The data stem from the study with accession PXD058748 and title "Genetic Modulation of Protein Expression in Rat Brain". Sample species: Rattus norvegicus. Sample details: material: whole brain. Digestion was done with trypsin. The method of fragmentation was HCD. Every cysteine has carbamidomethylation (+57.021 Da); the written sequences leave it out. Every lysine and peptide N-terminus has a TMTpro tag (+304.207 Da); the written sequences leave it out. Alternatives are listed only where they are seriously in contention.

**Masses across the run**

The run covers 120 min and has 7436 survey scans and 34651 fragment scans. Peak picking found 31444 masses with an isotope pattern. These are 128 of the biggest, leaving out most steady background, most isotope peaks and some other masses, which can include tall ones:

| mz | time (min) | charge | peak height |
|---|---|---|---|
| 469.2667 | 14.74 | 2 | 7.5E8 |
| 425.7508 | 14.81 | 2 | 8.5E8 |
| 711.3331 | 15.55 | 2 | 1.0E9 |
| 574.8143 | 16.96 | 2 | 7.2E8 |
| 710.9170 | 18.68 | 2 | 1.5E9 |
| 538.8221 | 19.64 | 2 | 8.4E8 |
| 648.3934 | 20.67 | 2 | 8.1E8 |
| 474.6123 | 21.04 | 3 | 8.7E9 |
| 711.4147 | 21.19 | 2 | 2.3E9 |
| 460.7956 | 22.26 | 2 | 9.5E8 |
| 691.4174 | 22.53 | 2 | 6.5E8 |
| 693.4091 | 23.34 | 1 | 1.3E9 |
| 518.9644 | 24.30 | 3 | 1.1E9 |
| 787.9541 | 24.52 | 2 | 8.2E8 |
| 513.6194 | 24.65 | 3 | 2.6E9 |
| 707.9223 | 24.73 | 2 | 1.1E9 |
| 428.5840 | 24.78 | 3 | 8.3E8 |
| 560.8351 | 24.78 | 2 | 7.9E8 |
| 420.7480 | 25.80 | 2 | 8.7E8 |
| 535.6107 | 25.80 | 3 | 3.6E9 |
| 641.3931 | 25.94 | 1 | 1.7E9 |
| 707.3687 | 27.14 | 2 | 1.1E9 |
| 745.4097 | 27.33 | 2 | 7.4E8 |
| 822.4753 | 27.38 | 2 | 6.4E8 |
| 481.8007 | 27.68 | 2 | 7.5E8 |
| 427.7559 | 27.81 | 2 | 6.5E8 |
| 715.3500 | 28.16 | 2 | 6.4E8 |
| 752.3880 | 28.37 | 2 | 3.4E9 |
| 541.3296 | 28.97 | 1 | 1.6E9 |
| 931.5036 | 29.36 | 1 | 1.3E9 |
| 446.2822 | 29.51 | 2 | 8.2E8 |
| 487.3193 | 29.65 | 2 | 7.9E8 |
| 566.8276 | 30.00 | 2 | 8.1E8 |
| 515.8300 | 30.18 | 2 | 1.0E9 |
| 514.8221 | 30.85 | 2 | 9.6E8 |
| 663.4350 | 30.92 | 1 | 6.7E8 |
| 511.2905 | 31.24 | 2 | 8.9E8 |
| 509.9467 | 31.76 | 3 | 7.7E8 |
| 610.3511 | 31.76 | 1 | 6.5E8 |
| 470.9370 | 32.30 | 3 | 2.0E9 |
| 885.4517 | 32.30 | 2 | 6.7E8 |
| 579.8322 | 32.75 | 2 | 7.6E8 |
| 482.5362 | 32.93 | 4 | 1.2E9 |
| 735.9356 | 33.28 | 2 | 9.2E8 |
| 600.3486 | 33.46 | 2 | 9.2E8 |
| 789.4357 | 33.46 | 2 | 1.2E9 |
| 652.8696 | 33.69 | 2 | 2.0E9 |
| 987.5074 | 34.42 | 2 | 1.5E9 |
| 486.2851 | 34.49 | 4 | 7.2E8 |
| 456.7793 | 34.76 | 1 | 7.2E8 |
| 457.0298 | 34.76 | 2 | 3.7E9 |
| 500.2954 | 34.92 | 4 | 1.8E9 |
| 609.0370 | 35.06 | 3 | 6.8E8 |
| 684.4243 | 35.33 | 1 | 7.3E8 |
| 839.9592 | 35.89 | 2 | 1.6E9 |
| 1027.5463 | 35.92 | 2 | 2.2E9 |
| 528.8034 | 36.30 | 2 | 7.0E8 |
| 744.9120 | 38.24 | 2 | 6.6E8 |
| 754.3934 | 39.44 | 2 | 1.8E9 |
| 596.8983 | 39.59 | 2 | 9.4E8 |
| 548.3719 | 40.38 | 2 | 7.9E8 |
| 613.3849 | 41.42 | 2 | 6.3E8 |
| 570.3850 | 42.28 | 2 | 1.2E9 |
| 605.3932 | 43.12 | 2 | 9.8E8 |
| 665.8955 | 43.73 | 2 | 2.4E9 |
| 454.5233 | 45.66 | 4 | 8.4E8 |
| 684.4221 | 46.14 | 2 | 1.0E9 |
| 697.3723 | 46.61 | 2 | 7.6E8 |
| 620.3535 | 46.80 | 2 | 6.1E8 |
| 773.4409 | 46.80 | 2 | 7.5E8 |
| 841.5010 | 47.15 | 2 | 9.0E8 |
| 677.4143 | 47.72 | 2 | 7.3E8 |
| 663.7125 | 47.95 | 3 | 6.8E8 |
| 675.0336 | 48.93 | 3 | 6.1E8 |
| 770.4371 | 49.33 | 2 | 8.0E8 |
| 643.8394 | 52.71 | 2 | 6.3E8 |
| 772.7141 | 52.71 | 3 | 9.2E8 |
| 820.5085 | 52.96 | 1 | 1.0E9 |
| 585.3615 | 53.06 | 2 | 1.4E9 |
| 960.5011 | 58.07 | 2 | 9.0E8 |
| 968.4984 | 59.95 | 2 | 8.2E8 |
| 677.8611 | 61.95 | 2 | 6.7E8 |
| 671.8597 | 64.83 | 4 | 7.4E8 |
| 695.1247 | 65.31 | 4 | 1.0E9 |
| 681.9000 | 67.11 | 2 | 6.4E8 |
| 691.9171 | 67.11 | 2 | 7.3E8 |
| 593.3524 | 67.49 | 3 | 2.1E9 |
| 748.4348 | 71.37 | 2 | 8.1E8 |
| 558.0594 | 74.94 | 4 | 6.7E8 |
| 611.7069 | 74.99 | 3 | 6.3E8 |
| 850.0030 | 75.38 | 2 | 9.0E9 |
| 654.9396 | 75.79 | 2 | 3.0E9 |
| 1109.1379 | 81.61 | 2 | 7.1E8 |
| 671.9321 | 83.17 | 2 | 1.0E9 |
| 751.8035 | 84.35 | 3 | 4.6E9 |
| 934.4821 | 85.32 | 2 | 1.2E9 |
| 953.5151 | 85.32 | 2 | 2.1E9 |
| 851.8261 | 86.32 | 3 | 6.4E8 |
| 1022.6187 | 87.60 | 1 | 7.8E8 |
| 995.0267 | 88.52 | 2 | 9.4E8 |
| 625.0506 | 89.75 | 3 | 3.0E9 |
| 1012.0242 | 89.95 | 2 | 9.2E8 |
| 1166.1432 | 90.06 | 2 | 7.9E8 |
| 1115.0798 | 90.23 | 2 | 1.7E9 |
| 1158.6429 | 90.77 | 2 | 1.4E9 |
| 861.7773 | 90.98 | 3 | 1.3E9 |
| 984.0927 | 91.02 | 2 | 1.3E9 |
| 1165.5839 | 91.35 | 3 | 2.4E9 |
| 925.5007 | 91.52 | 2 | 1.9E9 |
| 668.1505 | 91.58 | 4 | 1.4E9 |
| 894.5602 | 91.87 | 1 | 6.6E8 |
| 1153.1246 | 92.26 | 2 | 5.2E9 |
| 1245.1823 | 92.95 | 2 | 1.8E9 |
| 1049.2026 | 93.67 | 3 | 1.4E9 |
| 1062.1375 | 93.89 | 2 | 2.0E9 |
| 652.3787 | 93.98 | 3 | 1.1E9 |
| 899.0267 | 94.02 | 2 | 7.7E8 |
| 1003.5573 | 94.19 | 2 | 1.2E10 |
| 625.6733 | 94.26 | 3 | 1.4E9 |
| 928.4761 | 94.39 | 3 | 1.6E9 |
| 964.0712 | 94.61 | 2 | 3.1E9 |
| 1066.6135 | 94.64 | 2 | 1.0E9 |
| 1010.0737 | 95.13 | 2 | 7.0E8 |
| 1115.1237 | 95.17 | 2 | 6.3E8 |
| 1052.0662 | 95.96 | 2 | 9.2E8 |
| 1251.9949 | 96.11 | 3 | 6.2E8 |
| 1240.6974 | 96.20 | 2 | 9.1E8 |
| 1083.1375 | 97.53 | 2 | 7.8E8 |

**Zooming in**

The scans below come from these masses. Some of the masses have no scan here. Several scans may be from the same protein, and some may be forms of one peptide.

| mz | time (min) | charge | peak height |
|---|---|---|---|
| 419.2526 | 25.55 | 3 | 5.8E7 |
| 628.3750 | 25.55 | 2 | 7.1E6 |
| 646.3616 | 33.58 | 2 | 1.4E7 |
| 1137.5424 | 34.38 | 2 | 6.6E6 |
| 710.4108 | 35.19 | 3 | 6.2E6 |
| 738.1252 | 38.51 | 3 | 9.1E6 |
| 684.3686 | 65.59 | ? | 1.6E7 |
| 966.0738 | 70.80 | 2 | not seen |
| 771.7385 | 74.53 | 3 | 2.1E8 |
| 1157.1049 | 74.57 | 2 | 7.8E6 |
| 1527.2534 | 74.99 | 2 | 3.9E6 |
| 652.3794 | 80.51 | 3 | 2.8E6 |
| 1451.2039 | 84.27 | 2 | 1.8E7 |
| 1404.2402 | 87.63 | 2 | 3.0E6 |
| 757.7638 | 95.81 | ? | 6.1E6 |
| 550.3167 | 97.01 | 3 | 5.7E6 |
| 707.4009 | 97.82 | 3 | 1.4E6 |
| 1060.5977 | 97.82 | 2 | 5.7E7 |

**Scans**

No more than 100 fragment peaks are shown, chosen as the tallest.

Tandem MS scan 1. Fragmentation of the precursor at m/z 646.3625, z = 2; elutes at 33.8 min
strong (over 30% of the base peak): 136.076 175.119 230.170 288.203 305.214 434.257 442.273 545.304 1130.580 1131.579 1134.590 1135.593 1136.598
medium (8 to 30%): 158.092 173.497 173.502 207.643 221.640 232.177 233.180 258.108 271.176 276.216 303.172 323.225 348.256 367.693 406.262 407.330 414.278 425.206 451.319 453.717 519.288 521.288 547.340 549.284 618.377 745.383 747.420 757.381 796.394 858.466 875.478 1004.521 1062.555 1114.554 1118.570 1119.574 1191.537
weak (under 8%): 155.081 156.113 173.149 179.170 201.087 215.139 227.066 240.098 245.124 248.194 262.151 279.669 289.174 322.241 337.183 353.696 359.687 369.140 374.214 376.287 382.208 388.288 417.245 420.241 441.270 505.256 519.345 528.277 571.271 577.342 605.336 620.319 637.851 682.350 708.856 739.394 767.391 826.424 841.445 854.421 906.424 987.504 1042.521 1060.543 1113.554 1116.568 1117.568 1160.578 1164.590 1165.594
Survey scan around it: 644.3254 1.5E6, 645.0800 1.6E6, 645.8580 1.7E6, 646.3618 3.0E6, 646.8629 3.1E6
Rank 1: ELAEQELR [almost certain]
Protein: Ankyrin repeat domain 13a (Ankrd13a, A0A8I5ZL63)
Explained peaks:
y1-NH3: 158.09
y1: 175.12
y2-NH3: 271.18
y2: 288.20
cleaved tag: 305.21
a1: 406.26
y3: 417.25
b1: 434.26
a2: 519.35
y4-NH3: 528.28
y4: 545.30
b2: 547.34
b3: 618.38
parent-NH3 2+: 637.85
y6: 745.38
b4: 747.42
y7-NH3: 841.45
y7: 858.47
b5: 875.48
b6: 1004.52

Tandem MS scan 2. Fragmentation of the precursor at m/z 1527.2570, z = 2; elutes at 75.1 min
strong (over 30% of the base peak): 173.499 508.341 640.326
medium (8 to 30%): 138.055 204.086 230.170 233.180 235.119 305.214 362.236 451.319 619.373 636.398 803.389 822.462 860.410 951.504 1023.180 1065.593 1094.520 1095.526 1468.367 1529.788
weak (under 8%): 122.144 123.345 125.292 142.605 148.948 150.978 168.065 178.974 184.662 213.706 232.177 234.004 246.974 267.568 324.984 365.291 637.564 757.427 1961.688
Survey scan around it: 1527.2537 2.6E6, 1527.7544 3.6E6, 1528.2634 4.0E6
Rank 1: GYDYGPHFQGVYEATLEGEQGK [highly likely]
Protein: Fatty acid synthase (Fasn, P12785)
Explained peaks:
cleaved tag: 305.21
b1: 362.24
y1: 451.32
y2: 508.34
y3-NH3: 619.37
y3: 636.40
b3: 640.33
b4: 803.39
y5: 822.46
b5: 860.41
y6: 951.50
b7: 1094.52
b7 isotope: 1095.53

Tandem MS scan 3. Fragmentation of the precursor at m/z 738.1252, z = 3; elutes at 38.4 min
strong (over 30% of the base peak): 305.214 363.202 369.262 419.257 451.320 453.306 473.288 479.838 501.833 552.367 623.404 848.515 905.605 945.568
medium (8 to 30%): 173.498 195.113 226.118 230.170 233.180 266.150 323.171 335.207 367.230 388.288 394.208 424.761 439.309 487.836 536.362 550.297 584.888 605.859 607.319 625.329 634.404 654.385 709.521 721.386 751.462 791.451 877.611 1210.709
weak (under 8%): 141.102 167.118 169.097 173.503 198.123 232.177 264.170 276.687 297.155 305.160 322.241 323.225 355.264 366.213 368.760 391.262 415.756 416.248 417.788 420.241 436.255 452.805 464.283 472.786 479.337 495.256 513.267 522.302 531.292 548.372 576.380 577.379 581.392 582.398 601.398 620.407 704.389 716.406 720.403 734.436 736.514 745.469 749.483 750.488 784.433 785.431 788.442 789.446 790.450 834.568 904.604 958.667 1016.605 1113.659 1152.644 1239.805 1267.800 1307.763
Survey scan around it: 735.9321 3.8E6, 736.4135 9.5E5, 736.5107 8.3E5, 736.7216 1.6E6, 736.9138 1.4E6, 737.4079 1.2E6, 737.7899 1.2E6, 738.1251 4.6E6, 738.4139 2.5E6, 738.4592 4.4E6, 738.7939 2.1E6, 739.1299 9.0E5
Rank 1: KPAPPPAPPQATK [almost certain]
Protein: Zinc finger CCCH domain-containing protein 18 (Zc3h18, Q6TQE1)
Explained peaks:
internal PA-CO: 141.10
internal PP-CO: 167.12
internal PA: 169.10
internal PP: 195.11
internal PQ-CO: 198.12
internal PQ: 226.12
internal PAP: 266.15
y2 2+: 276.69
internal PQA: 297.16
cleaved tag: 305.21
internal PPQ: 323.17
internal PAPP: 363.20
y4-H2O 2+: 367.23
b1 2+: 369.26
internal APPQ: 394.21
y5-H2O 2+: 415.76
y5-NH3 2+: 416.25
b2 2+: 417.79
y5 2+: 424.76
y1: 451.32
b3 2+: 453.31
y6-H2O 2+: 464.28
y6 2+: 473.29
internal PPQAT: 495.26
b4 2+: 501.83
internal PAPPPA: 531.29
y2: 552.37
y9 2+: 605.86
y3: 623.40
b7 2+: 634.40
y10 2+: 654.39
a1: 709.52
y4-NH3: 734.44
y4: 751.46
b2: 834.57
y5: 848.52
a3: 877.61
b3: 905.61
y6: 945.57
y7: 1016.61
y8: 1113.66
y9: 1210.71
a7: 1239.81
b7: 1267.80
y10: 1307.76

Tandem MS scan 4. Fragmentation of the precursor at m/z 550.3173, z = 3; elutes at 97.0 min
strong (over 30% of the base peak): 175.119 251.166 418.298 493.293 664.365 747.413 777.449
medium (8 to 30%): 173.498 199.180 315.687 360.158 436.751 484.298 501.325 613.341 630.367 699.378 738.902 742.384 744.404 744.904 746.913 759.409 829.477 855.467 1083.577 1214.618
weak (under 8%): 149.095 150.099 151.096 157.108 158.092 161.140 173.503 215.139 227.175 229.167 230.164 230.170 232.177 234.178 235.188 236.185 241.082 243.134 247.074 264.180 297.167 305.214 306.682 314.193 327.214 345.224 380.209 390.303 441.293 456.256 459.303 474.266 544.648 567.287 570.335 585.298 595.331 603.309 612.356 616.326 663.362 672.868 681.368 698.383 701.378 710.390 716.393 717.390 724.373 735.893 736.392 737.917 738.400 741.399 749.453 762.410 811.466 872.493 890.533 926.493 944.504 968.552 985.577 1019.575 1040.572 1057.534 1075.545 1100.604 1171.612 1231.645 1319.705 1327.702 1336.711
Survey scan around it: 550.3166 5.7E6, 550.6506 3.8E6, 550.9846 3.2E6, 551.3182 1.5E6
Rank 1: LMDLLEEGLRR [almost certain]
Protein: Arginine--tRNA ligase, cytoplasmic (Rars1, P40329)
Explained peaks:
y1-H2O: 157.11
y1-NH3: 158.09
y1: 175.12
internal LL-CO: 199.18
internal LE-CO: 215.14
internal LL: 227.18
internal LE: 243.13
internal MD: 247.07
y4 2+: 251.17
cleaved tag: 305.21
y5-H2O 2+: 306.68
y2-NH3: 314.19
y5 2+: 315.69
internal GLR: 327.21
internal MDL: 360.16
y6 2+: 380.21
a1: 390.30
b1: 418.30
y7 2+: 436.75
internal EGLR: 456.26
y4-NH3: 484.30
y8 2+: 493.29
y4: 501.33
y5-H2O: 612.36
y5-NH3: 613.34
y10 2+: 616.33
y5: 630.37
b3: 664.37
b10 2+: 737.92
y6-H2O: 741.40
y6-NH3: 742.38
a4: 749.45
y6: 759.41
b4: 777.45
y7-NH3: 855.47
y7: 872.49
b5: 890.53
y8-NH3: 968.55
y8: 985.58
b6: 1019.58
y9-NH3: 1083.58
y9: 1100.60
y10-NH3: 1214.62
y10: 1231.65

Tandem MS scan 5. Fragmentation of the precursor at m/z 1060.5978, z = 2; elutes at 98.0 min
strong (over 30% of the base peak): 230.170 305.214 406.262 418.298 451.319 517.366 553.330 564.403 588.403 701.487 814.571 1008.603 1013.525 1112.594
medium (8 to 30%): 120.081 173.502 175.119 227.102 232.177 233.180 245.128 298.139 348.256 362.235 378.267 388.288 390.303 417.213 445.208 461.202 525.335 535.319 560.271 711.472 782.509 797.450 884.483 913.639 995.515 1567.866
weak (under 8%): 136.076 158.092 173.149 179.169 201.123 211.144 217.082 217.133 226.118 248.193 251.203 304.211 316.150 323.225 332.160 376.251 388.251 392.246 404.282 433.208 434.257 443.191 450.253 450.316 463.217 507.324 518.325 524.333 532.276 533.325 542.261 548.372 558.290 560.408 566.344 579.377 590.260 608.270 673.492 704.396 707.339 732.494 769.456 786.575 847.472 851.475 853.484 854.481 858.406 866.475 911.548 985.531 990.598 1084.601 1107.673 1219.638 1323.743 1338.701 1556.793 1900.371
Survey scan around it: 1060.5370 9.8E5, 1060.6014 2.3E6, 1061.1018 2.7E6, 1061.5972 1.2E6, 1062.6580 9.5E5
Rank 1: TFPFSEVPEAFLK [almost certain]
Protein: Reticulon 4 interacting protein 1 (Rtn4ip1, A0ABK0L383)
Explained peaks:
immonium F: 120.08
internal SE: 217.08
internal FP-CO: 217.13
internal PE: 227.10
internal FP: 245.13
internal PEA: 298.14
cleaved tag: 305.21
internal SEV: 316.15
internal PFS: 332.16
a1: 378.27
b1: 406.26
internal PEAF: 445.21
y1: 451.32
internal PFSE: 461.20
internal FSEV: 463.22
a2: 525.34
b2-H2O: 535.32
b2: 553.33
internal PEAFL: 558.29
internal PFSEV: 560.27
y2: 564.40
y3: 711.47
a4: 769.46
y4: 782.51
b4: 797.45
b5-H2O: 866.48
b5: 884.48
y5: 911.55
a6: 985.53
y6-H2O: 990.60
b6-H2O: 995.52
y6: 1008.60
b6: 1013.53
a7: 1084.60
y7: 1107.67
b7: 1112.59
y9: 1323.74
b9: 1338.70
b11: 1556.79
y11: 1567.87

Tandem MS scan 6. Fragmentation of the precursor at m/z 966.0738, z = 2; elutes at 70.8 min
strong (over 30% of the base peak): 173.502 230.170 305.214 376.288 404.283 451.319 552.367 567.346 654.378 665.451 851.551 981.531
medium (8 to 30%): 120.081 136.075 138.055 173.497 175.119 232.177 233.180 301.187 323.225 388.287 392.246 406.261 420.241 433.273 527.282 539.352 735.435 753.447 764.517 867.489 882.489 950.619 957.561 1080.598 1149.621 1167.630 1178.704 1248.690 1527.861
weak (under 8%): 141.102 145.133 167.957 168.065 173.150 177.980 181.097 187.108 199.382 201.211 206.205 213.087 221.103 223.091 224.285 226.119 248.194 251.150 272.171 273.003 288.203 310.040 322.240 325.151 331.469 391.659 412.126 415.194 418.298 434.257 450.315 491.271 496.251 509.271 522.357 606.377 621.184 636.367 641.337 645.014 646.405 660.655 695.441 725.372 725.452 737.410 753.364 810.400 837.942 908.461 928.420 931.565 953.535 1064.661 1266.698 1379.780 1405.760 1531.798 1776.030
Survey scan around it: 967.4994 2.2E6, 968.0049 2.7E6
Rank 1: VYSVNNVSVITK [almost certain]
Protein: Ankyrin repeat domain 13a (Ankrd13a, A0A8I5ZL63)
Explained peaks:
immonium Y: 136.08
internal SV: 187.11
cleaved tag: 305.21
a1: 376.29
b1: 404.28
internal SVNN: 415.19
y1: 451.32
a2: 539.35
y2: 552.37
b2: 567.35
b3-H2O: 636.37
b3: 654.38
y3: 665.45
a4: 725.45
b4-H2O: 735.44
b4: 753.45
y4: 764.52
y5: 851.55
b5: 867.49
y6: 950.62
a6: 953.54
parent-NH3 2+: 957.56
b6: 981.53
y7: 1064.66
b7: 1080.60
b8-H2O: 1149.62
b8: 1167.63
y8: 1178.70
b9-H2O: 1248.69
b9: 1266.70
b10: 1379.78
y11: 1527.86

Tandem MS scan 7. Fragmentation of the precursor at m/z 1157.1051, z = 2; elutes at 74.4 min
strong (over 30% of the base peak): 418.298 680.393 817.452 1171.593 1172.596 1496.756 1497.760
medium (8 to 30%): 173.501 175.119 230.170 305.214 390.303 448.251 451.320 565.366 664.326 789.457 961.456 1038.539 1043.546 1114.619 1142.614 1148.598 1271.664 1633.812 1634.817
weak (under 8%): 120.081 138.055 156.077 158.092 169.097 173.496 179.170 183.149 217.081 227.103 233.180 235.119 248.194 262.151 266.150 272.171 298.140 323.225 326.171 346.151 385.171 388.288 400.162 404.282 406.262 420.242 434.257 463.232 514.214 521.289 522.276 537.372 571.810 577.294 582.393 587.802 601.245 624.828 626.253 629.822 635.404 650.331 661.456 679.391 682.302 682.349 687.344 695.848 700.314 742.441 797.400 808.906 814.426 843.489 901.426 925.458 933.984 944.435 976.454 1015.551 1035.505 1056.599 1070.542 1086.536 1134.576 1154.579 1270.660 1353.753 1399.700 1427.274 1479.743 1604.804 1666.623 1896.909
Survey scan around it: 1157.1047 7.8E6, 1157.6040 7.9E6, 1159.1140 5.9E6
Rank 1: LFDHPEVPIPAESESVSR [almost certain]
Protein: Fatty acid synthase (Fasn, P12785)
Explained peaks:
immonium F: 120.08
y1-NH3: 158.09
internal PA: 169.10
y1: 175.12
internal ES: 217.08
internal PE: 227.10
internal HP: 235.12
y2: 262.15
internal PAE: 298.14
cleaved tag: 305.21
internal PEV: 326.17
internal PAES: 385.17
a1: 390.30
internal FDH: 400.16
b1: 418.30
y4: 448.25
internal HPEV: 463.23
internal PAESE: 514.21
a2: 537.37
b2: 565.37
y5: 577.29
internal PAESES: 601.25
y6: 664.33
b3: 680.39
a4: 789.46
b4: 817.45
y9-NH3: 944.44
y9: 961.46
a6: 1015.55
b6: 1043.55
a7: 1114.62
b7: 1142.61
parent-NH3 2+: 1148.60
y11: 1171.59
y11 isotope: 1172.60
y12: 1270.66
y13: 1399.70
y14-NH3: 1479.74
y14: 1496.76
y14 isotope: 1497.76
y15: 1633.81

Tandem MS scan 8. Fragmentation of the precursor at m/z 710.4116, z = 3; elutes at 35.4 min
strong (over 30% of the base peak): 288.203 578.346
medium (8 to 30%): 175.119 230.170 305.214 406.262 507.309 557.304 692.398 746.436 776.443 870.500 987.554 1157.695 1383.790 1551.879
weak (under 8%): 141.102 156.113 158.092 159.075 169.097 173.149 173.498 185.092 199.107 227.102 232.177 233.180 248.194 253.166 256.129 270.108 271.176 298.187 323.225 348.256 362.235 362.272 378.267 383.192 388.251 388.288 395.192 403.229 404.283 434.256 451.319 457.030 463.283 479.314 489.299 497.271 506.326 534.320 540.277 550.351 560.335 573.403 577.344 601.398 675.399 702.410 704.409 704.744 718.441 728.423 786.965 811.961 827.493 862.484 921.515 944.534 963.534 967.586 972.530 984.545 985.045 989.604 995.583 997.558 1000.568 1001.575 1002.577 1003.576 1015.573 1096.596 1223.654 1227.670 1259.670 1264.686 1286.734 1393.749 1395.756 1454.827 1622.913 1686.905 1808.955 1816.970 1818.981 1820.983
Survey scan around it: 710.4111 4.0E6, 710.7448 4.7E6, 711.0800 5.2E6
Rank 1: TTAPAPEPAKPGDLR [almost certain]
Protein: Zinc finger CCCH domain-containing protein 18 (Zc3h18, Q6TQE1)
Explained peaks:
internal AP-CO: 141.10
y1-NH3: 158.09
internal AP: 169.10
y1: 175.12
internal PE-CO: 199.11
internal PE: 227.10
internal PGD: 270.11
y2-NH3: 271.18
y2: 288.20
cleaved tag: 305.21
a1: 378.27
internal PGDL: 383.19
internal PAPE: 395.19
y3: 403.23
b1: 406.26
a2: 479.31
b2-H2O: 489.30
b2: 507.31
y5-NH3: 540.28
a3: 550.35
y5: 557.30
b3-H2O: 560.34
b3: 578.35
internal PAK: 601.40
b4: 675.40
y10 2+: 692.40
internal KPGD: 702.41
parent-H2O 3+: 704.41
parent-H2O 3+ isotope: 704.74
a5: 718.44
b5-H2O: 728.42
b5: 746.44
y12 2+: 776.44
b10 2+: 786.97
y13 2+: 811.96
internal PEPAK: 827.49
y14 2+: 862.48
internal PAKPGD: 870.50
b13 2+: 921.52
a7: 944.53
b7: 972.53
y6: 989.60
y8: 1157.70
y9: 1286.73
y10: 1383.79
y11: 1454.83
y12: 1551.88
y13: 1622.91

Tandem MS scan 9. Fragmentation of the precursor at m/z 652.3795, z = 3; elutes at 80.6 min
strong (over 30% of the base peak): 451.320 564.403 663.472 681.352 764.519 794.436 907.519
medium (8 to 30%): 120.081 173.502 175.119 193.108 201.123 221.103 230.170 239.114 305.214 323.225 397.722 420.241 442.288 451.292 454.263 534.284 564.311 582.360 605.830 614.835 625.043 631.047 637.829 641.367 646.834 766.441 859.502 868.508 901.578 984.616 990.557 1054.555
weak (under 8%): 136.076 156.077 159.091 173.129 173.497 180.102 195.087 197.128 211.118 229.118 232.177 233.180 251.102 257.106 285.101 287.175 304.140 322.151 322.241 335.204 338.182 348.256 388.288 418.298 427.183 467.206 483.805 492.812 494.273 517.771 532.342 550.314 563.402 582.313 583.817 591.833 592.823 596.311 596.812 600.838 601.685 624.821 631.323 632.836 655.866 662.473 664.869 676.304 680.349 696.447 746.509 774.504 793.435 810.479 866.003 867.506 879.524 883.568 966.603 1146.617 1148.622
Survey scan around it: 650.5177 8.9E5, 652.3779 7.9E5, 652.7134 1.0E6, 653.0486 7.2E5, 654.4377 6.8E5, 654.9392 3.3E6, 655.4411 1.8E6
Rank 1: DGGFLLM(ox)HTVLK [almost certain]
Protein: Fatty acid synthase (Fasn, P12785)
Explained peaks:
immonium F: 120.08
internal TV-CO: 173.13
internal TV: 201.12
internal HT-CO: 211.12
internal HT-H2O: 221.10
internal HT: 239.11
internal M(ox)H-CO: 257.11
internal M(ox)H: 285.10
cleaved tag: 305.21
internal HTV: 338.18
b1: 420.24
y5-H2O 2+: 442.29
y5 2+: 451.29
y1: 451.32
b3: 534.28
y2: 564.40
b8 2+: 596.31
b8 2+ isotope: 596.81
parent-CH4SO 3+: 631.05
b9-H2O 2+: 637.83
b9 2+: 646.83
y3: 663.47
b4: 681.35
y4-H2O: 746.51
y4: 764.52
a5: 766.44
b5: 794.44
a6: 879.52
y5-H2O: 883.57
y5: 901.58
b6: 907.52
y6-CH4SO: 984.62
b7-CH4SO: 990.56
b7: 1054.56

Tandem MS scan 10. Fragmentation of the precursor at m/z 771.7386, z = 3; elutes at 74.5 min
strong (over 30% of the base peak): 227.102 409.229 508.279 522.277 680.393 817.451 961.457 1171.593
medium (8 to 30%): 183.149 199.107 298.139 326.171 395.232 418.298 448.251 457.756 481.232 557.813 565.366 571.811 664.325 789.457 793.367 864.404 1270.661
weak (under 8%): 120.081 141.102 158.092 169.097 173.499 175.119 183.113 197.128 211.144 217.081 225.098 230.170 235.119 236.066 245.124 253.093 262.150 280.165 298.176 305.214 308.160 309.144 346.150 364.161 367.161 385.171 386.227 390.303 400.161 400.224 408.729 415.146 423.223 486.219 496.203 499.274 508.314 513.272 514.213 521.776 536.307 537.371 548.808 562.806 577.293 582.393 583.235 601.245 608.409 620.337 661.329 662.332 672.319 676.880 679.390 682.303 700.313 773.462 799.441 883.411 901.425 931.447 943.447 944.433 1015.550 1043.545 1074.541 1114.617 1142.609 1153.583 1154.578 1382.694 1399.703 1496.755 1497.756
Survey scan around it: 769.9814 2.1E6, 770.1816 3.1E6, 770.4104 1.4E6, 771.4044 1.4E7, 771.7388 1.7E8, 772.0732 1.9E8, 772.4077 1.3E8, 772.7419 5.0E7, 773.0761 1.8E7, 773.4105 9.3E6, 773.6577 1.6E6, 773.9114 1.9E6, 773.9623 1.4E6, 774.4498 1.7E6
The same neutral mass as scan 7, at another charge and at about the same time. Shared peaks include that scan's y4, y5, y6, y9, y11, y12, y13 and y14.
Rank 1: LFDHPEVPIPAESESVSR [almost certain]
Protein: Fatty acid synthase (Fasn, P12785)
Explained peaks:
immonium F: 120.08
internal PA-CO: 141.10
y1-NH3: 158.09
internal PA: 169.10
y1: 175.12
internal PI-CO: 183.15
internal VP: 197.13
internal PE-CO: 199.11
internal PI: 211.14
internal ES: 217.08
internal DH-CO: 225.10
internal PE: 227.10
internal HP: 235.12
y2-NH3: 245.12
internal DH: 253.09
y2: 262.15
internal PAE: 298.14
cleaved tag: 305.21
internal PEV-H2O: 308.16
internal PEV: 326.17
internal HPE-H2O: 346.15
internal HPE: 364.16
internal PAES: 385.17
a1: 390.30
internal FDH: 400.16
b4-H2O 2+: 400.22
b4 2+: 409.23
b1: 418.30
internal PEVP: 423.22
y4: 448.25
b5 2+: 457.76
y9 2+: 481.23
internal PIPAE: 508.28
b6-H2O 2+: 513.27
internal PAESE: 514.21
b6 2+: 522.28
internal PEVPI: 536.31
a2: 537.37
b7-H2O 2+: 562.81
b2: 565.37
b7 2+: 571.81
y5: 577.29
internal PAESES: 601.25
b8 2+: 620.34
y6: 664.33
b9 2+: 676.88
b3: 680.39
a4: 789.46
y7: 793.37
b4-H2O: 799.44
b4: 817.45
y8: 864.40
y9-H2O: 943.45
y9-NH3: 944.43
y9: 961.46
a6: 1015.55
b6: 1043.55
y10: 1074.54
a7: 1114.62
b7: 1142.61
y11-H2O: 1153.58
y11-H2O isotope: 1154.58
y11: 1171.59
y12: 1270.66
y13: 1399.70
y14: 1496.76
y14 isotope: 1497.76

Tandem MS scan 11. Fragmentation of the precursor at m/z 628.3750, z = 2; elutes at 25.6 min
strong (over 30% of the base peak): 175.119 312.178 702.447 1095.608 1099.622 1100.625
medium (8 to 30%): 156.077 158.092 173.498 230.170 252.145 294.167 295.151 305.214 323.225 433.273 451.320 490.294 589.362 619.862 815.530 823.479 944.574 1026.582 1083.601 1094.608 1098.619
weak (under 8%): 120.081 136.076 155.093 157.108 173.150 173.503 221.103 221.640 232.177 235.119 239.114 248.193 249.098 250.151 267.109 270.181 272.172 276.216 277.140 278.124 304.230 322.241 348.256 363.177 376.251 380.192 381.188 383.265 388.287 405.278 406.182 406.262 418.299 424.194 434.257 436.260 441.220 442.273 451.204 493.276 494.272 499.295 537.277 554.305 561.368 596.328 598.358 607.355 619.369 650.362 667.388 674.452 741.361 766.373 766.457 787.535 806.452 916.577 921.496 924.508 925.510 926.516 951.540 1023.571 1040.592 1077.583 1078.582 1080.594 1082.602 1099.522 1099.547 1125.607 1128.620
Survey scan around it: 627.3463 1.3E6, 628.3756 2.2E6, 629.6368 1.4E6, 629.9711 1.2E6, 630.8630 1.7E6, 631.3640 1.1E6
Rank 1: QGVLLEHR [almost certain]
Protein: Peroxiredoxin-like 2A (Prxl2a, Q6AXX6)
Explained peaks:
y1-H2O: 157.11
y1-NH3: 158.09
y1: 175.12
internal EH-CO: 239.11
internal EH-H2O: 249.10
internal EH: 267.11
internal GVL: 270.18
y2-H2O: 294.17
y2-NH3: 295.15
cleaved tag: 305.21
y2: 312.18
internal LEH: 380.19
internal GVLL: 383.27
a1: 405.28
y3-NH3: 424.19
b1: 433.27
y3: 441.22
b2: 490.29
internal LLEH: 493.28
y4-NH3: 537.28
y4: 554.31
a3: 561.37
b3: 589.36
parent-H2O 2+: 619.37
parent-NH3 2+: 619.86
y5-NH3: 650.36
y5: 667.39
a4: 674.45
b4: 702.45
y6: 766.46
a5: 787.54
y7-NH3: 806.45
b5: 815.53
y7: 823.48
a6: 916.58
b6: 944.57

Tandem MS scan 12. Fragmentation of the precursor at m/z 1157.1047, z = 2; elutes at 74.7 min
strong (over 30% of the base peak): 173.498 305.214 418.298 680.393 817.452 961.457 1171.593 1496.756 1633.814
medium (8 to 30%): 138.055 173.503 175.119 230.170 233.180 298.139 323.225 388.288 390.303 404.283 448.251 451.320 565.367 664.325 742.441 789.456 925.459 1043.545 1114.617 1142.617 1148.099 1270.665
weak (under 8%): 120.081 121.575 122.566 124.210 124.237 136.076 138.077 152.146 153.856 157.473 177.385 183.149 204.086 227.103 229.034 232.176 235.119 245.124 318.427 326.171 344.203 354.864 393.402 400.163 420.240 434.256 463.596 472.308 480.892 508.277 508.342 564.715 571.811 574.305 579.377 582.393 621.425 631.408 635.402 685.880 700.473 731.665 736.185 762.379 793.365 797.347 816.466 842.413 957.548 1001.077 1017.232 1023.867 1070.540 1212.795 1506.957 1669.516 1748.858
Same precursor as scan 7 and at about the same time. Shared peaks include scan 7's y1, y4, y6, y9, y11, y12, y14 and y15.
Rank 1: LFDHPEVPIPAESESVSR [almost certain]
Protein: Fatty acid synthase (Fasn, P12785)
Explained peaks:
immonium F: 120.08
y1: 175.12
internal PE: 227.10
internal HP: 235.12
y2-NH3: 245.12
internal PAE: 298.14
cleaved tag: 305.21
internal PEV: 326.17
a1: 390.30
internal FDH: 400.16
b1: 418.30
y4: 448.25
internal PIPAE: 508.28
b2: 565.37
y6: 664.33
b3: 680.39
a4: 789.46
y7: 793.37
b4: 817.45
y9: 961.46
b6: 1043.55
a7: 1114.62
b7: 1142.62
parent-H2O 2+: 1148.10
y11: 1171.59
y12: 1270.67
y14: 1496.76
y15: 1633.81

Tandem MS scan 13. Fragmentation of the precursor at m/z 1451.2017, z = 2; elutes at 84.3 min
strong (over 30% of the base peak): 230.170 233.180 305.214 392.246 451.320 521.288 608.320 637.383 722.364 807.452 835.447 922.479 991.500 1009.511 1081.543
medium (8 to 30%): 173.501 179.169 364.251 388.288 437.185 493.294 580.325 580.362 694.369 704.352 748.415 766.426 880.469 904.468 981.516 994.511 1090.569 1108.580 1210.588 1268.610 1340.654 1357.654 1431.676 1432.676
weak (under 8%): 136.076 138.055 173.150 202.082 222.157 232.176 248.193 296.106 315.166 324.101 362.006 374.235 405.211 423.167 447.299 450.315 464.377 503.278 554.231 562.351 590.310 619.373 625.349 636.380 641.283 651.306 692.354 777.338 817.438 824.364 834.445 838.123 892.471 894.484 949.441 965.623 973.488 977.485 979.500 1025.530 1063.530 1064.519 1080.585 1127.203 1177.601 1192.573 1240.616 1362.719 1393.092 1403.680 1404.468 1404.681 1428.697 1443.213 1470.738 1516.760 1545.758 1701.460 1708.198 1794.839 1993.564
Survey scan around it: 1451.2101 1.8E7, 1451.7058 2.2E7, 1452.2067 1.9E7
Rank 1: SESNLSSVCYIFESNNEGEK [almost certain]
Protein: Adaptor protein, phosphotyrosine interacting with PH domain and leucine zipper 1 (Appl1, A0ABK0M7T7)
Explained peaks:
immonium Y: 136.08
internal SN: 202.08
internal CY-CO: 296.11
cleaved tag: 305.21
internal SNL: 315.17
internal CY: 324.10
a1: 364.25
b1: 392.25
internal VCY: 423.17
internal CYI: 437.19
y1: 451.32
a2: 493.29
b2-H2O: 503.28
b2: 521.29
y2-H2O: 562.35
a3: 580.33
y2: 580.36
b3-H2O: 590.31
b3: 608.32
y3-H2O: 619.37
y3: 637.38
a4: 694.37
b4-H2O: 704.35
b4: 722.36
y4-H2O: 748.42
y4: 766.43
a5: 807.45
b5-H2O: 817.44
b5: 835.45
y5: 880.47
a6: 894.48
b6-H2O: 904.47
b6: 922.48
y6-NH3: 977.49
a7: 981.52
b7-H2O: 991.50
y6: 994.51
b7: 1009.51
y7-H2O: 1063.53
y7-NH3: 1064.52
a8: 1080.59
y7: 1081.54
b8-H2O: 1090.57
b8: 1108.58
y8-H2O: 1192.57
y8: 1210.59
a9: 1240.62
b9: 1268.61
y9: 1357.65
a10: 1403.68
a10 isotope: 1404.68
b10: 1431.68
b10 isotope: 1432.68
y10: 1470.74

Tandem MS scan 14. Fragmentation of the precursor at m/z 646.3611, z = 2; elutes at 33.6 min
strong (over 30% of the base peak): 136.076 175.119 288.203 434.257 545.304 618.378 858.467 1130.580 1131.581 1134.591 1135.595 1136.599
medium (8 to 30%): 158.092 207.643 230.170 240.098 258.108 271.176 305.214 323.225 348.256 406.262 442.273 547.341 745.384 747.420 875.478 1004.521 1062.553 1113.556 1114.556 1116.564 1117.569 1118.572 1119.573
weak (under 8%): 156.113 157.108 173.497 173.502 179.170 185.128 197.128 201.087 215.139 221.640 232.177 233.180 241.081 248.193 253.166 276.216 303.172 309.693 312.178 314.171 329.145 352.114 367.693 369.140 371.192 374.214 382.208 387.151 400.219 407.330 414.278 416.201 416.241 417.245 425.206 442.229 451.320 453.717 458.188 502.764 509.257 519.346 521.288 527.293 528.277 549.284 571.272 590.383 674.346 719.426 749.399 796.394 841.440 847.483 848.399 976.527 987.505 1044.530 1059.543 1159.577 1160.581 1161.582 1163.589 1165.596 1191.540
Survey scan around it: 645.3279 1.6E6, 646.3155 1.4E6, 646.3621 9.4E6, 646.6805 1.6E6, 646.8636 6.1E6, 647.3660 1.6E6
The same precursor as scan 1 and at about the same time. Recurring here: that scan's b5, b6, y1, y2, y3, y4, y6 and y7.
Rank 1: ELAEQELR [almost certain]
Protein: Ankyrin repeat domain 13a (Ankrd13a, A0A8I5ZL63)
Explained peaks:
y1-H2O: 157.11
y1-NH3: 158.09
y1: 175.12
internal LA: 185.13
internal AE: 201.09
internal EQ-H2O: 240.10
internal EQ: 258.11
y2-NH3: 271.18
y2: 288.20
cleaved tag: 305.21
internal LAE: 314.17
internal AEQ: 329.15
internal EQE-H2O: 369.14
internal QEL: 371.19
internal EQE: 387.15
y3-NH3: 400.22
a1: 406.26
y3: 417.25
b1: 434.26
internal LAEQ: 442.23
internal AEQE: 458.19
a2: 519.35
y4-H2O: 527.29
y4-NH3: 528.28
y4: 545.30
b2: 547.34
a3: 590.38
b3: 618.38
y5: 674.35
a4: 719.43
y6: 745.38
b4: 747.42
y7-NH3: 841.44
a5: 847.48
y7: 858.47
b5: 875.48
a6: 976.53
b6: 1004.52

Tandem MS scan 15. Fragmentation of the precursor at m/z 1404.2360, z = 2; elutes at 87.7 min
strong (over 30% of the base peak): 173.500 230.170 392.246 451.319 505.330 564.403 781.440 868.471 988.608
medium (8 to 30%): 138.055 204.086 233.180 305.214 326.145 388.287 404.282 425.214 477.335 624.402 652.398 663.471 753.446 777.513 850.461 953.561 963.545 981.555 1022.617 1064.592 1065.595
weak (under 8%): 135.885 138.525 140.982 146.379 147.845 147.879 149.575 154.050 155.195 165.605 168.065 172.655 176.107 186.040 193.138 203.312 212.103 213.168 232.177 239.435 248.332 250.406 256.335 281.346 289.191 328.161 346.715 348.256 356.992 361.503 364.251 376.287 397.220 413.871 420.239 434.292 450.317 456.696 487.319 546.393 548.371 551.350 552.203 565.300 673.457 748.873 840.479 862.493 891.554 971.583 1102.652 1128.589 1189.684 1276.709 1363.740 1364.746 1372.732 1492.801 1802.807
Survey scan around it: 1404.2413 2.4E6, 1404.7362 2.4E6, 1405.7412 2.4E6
Rank 1: SLFESIM(ox)STQSSSNPNNVLK [almost certain]
Protein: Phosphoribosylformylglycinamidine synthase (Pfas, D4AB17)
Explained peaks:
internal NP: 212.10
cleaved tag: 305.21
internal NPN: 326.15
internal NNV: 328.16
a1: 364.25
b1: 392.25
internal PNNV: 425.21
y1-NH3: 434.29
y1: 451.32
a2: 477.34
b2-H2O: 487.32
b2: 505.33
y2-H2O: 546.39
y2: 564.40
a3: 624.40
b3: 652.40
y3: 663.47
a4: 753.45
y4: 777.51
b4: 781.44
a5: 840.48
b5-H2O: 850.46
b5: 868.47
y5: 891.55
a6: 953.56
b6-H2O: 963.55
y6-NH3: 971.58
b6: 981.56
y6: 988.61
b7-CH4SO: 1064.59
b7-CH4SO isotope: 1065.60
y7: 1102.65
b7: 1128.59
y8: 1189.68
y9: 1276.71
y10: 1363.74
y10 isotope: 1364.75

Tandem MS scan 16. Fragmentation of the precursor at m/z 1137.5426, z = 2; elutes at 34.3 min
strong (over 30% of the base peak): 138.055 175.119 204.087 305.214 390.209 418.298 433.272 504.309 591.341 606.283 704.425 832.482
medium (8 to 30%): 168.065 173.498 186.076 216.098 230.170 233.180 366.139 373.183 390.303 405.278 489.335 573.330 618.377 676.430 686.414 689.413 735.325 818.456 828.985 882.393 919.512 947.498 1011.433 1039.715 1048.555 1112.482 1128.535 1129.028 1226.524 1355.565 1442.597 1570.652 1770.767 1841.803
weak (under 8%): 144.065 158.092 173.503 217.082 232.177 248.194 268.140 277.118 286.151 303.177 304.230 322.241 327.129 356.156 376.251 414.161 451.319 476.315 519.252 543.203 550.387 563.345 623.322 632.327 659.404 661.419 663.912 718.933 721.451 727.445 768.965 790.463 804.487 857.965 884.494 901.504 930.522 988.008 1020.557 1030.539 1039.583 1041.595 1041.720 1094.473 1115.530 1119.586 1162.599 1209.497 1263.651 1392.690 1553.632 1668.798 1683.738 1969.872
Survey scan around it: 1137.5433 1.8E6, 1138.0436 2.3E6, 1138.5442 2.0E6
Rank 1: QASLQSENTEFESESQR [almost certain]
Protein: Melanoma inhibitory activity protein 2 (Mia2, A0A8I5ZSK4)
Explained peaks:
y1-NH3: 158.09
y1: 175.12
internal QS: 216.10
internal SE: 217.08
internal EF: 277.12
y2-NH3: 286.15
y2: 303.18
cleaved tag: 305.21
y3-NH3: 373.18
y3: 390.21
a1: 405.28
b1: 433.27
a2: 476.32
b2: 504.31
y4: 519.25
a3: 563.35
b3-H2O: 573.33
b3: 591.34
y5: 606.28
a4: 676.43
b4-H2O: 686.41
b4: 704.43
y6: 735.33
a5: 804.49
b5: 832.48
y7: 882.39
b6-H2O: 901.50
b6: 919.51
y8: 1011.43
a7: 1020.56
b7-H2O: 1030.54
b7: 1048.56
y9-H2O: 1094.47
y9: 1112.48
parent-H2O 2+: 1128.54
parent-NH3 2+: 1129.03
b8: 1162.60
y10-NH3: 1209.50
y10: 1226.52
b9: 1263.65
y11: 1355.57
b10: 1392.69
y12: 1442.60
y13-NH3: 1553.63
y13: 1570.65
b12: 1668.80
y14: 1683.74
y15: 1770.77
y16: 1841.80

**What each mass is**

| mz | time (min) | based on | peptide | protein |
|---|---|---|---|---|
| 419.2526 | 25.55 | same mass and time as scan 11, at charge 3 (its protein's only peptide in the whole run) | QGVLLEHR | Prxl2a (rests on one peptide) |
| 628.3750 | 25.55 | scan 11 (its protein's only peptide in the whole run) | QGVLLEHR | Prxl2a (rests on one peptide) |
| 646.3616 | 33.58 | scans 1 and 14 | ELAEQELR | Ankrd13a |
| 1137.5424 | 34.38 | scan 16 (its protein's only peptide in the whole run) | QASLQSENTEFESESQR | Mia2 (rests on one peptide) |
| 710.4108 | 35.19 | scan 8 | TTAPAPEPAKPGDLR | Zc3h18 |
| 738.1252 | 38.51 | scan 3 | KPAPPPAPPQATK | Zc3h18 |
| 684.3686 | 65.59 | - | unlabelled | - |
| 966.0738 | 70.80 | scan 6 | VYSVNNVSVITK | Ankrd13a |
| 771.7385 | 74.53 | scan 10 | LFDHPEVPIPAESESVSR | Fasn |
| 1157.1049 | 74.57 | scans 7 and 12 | LFDHPEVPIPAESESVSR | Fasn |
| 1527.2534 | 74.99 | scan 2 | GYDYGPHFQGVYEATLEGEQGK | Fasn |
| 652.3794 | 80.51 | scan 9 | DGGFLLM(ox)HTVLK | Fasn |
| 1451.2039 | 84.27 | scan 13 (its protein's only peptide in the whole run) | SESNLSSVCYIFESNNEGEK | Appl1 (rests on one peptide) |
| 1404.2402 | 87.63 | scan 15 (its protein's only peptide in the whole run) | SLFESIM(ox)STQSSSNPNNVLK | Pfas (rests on one peptide) |
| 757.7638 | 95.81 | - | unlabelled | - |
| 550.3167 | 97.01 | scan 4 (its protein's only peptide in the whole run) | LMDLLEEGLRR | Rars1 (rests on one peptide) |
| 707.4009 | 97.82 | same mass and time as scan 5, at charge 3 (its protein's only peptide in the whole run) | TFPFSEVPEAFLK | Rtn4ip1 (rests on one peptide) |
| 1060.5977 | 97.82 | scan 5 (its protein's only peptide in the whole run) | TFPFSEVPEAFLK | Rtn4ip1 (rests on one peptide) |

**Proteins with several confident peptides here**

- Scans 1, 6 and 14: 2 peptides of Ankyrin repeat domain 13a (Ankrd13a, A0A8I5ZL63). These scans cover residues 487-498 and 783-790 of its 809 residues.
- Scans 2, 7, 9, 10 and 12: 3 peptides of Fatty acid synthase (Fasn, P12785). These scans cover residues 968-985, 999-1020 and 1333-1344 of its 2505 residues.
- Scans 3 and 8: 2 peptides of Zinc finger CCCH domain-containing protein 18 (Zc3h18, Q6TQE1). These scans cover residues 634-661 of its 947 residues.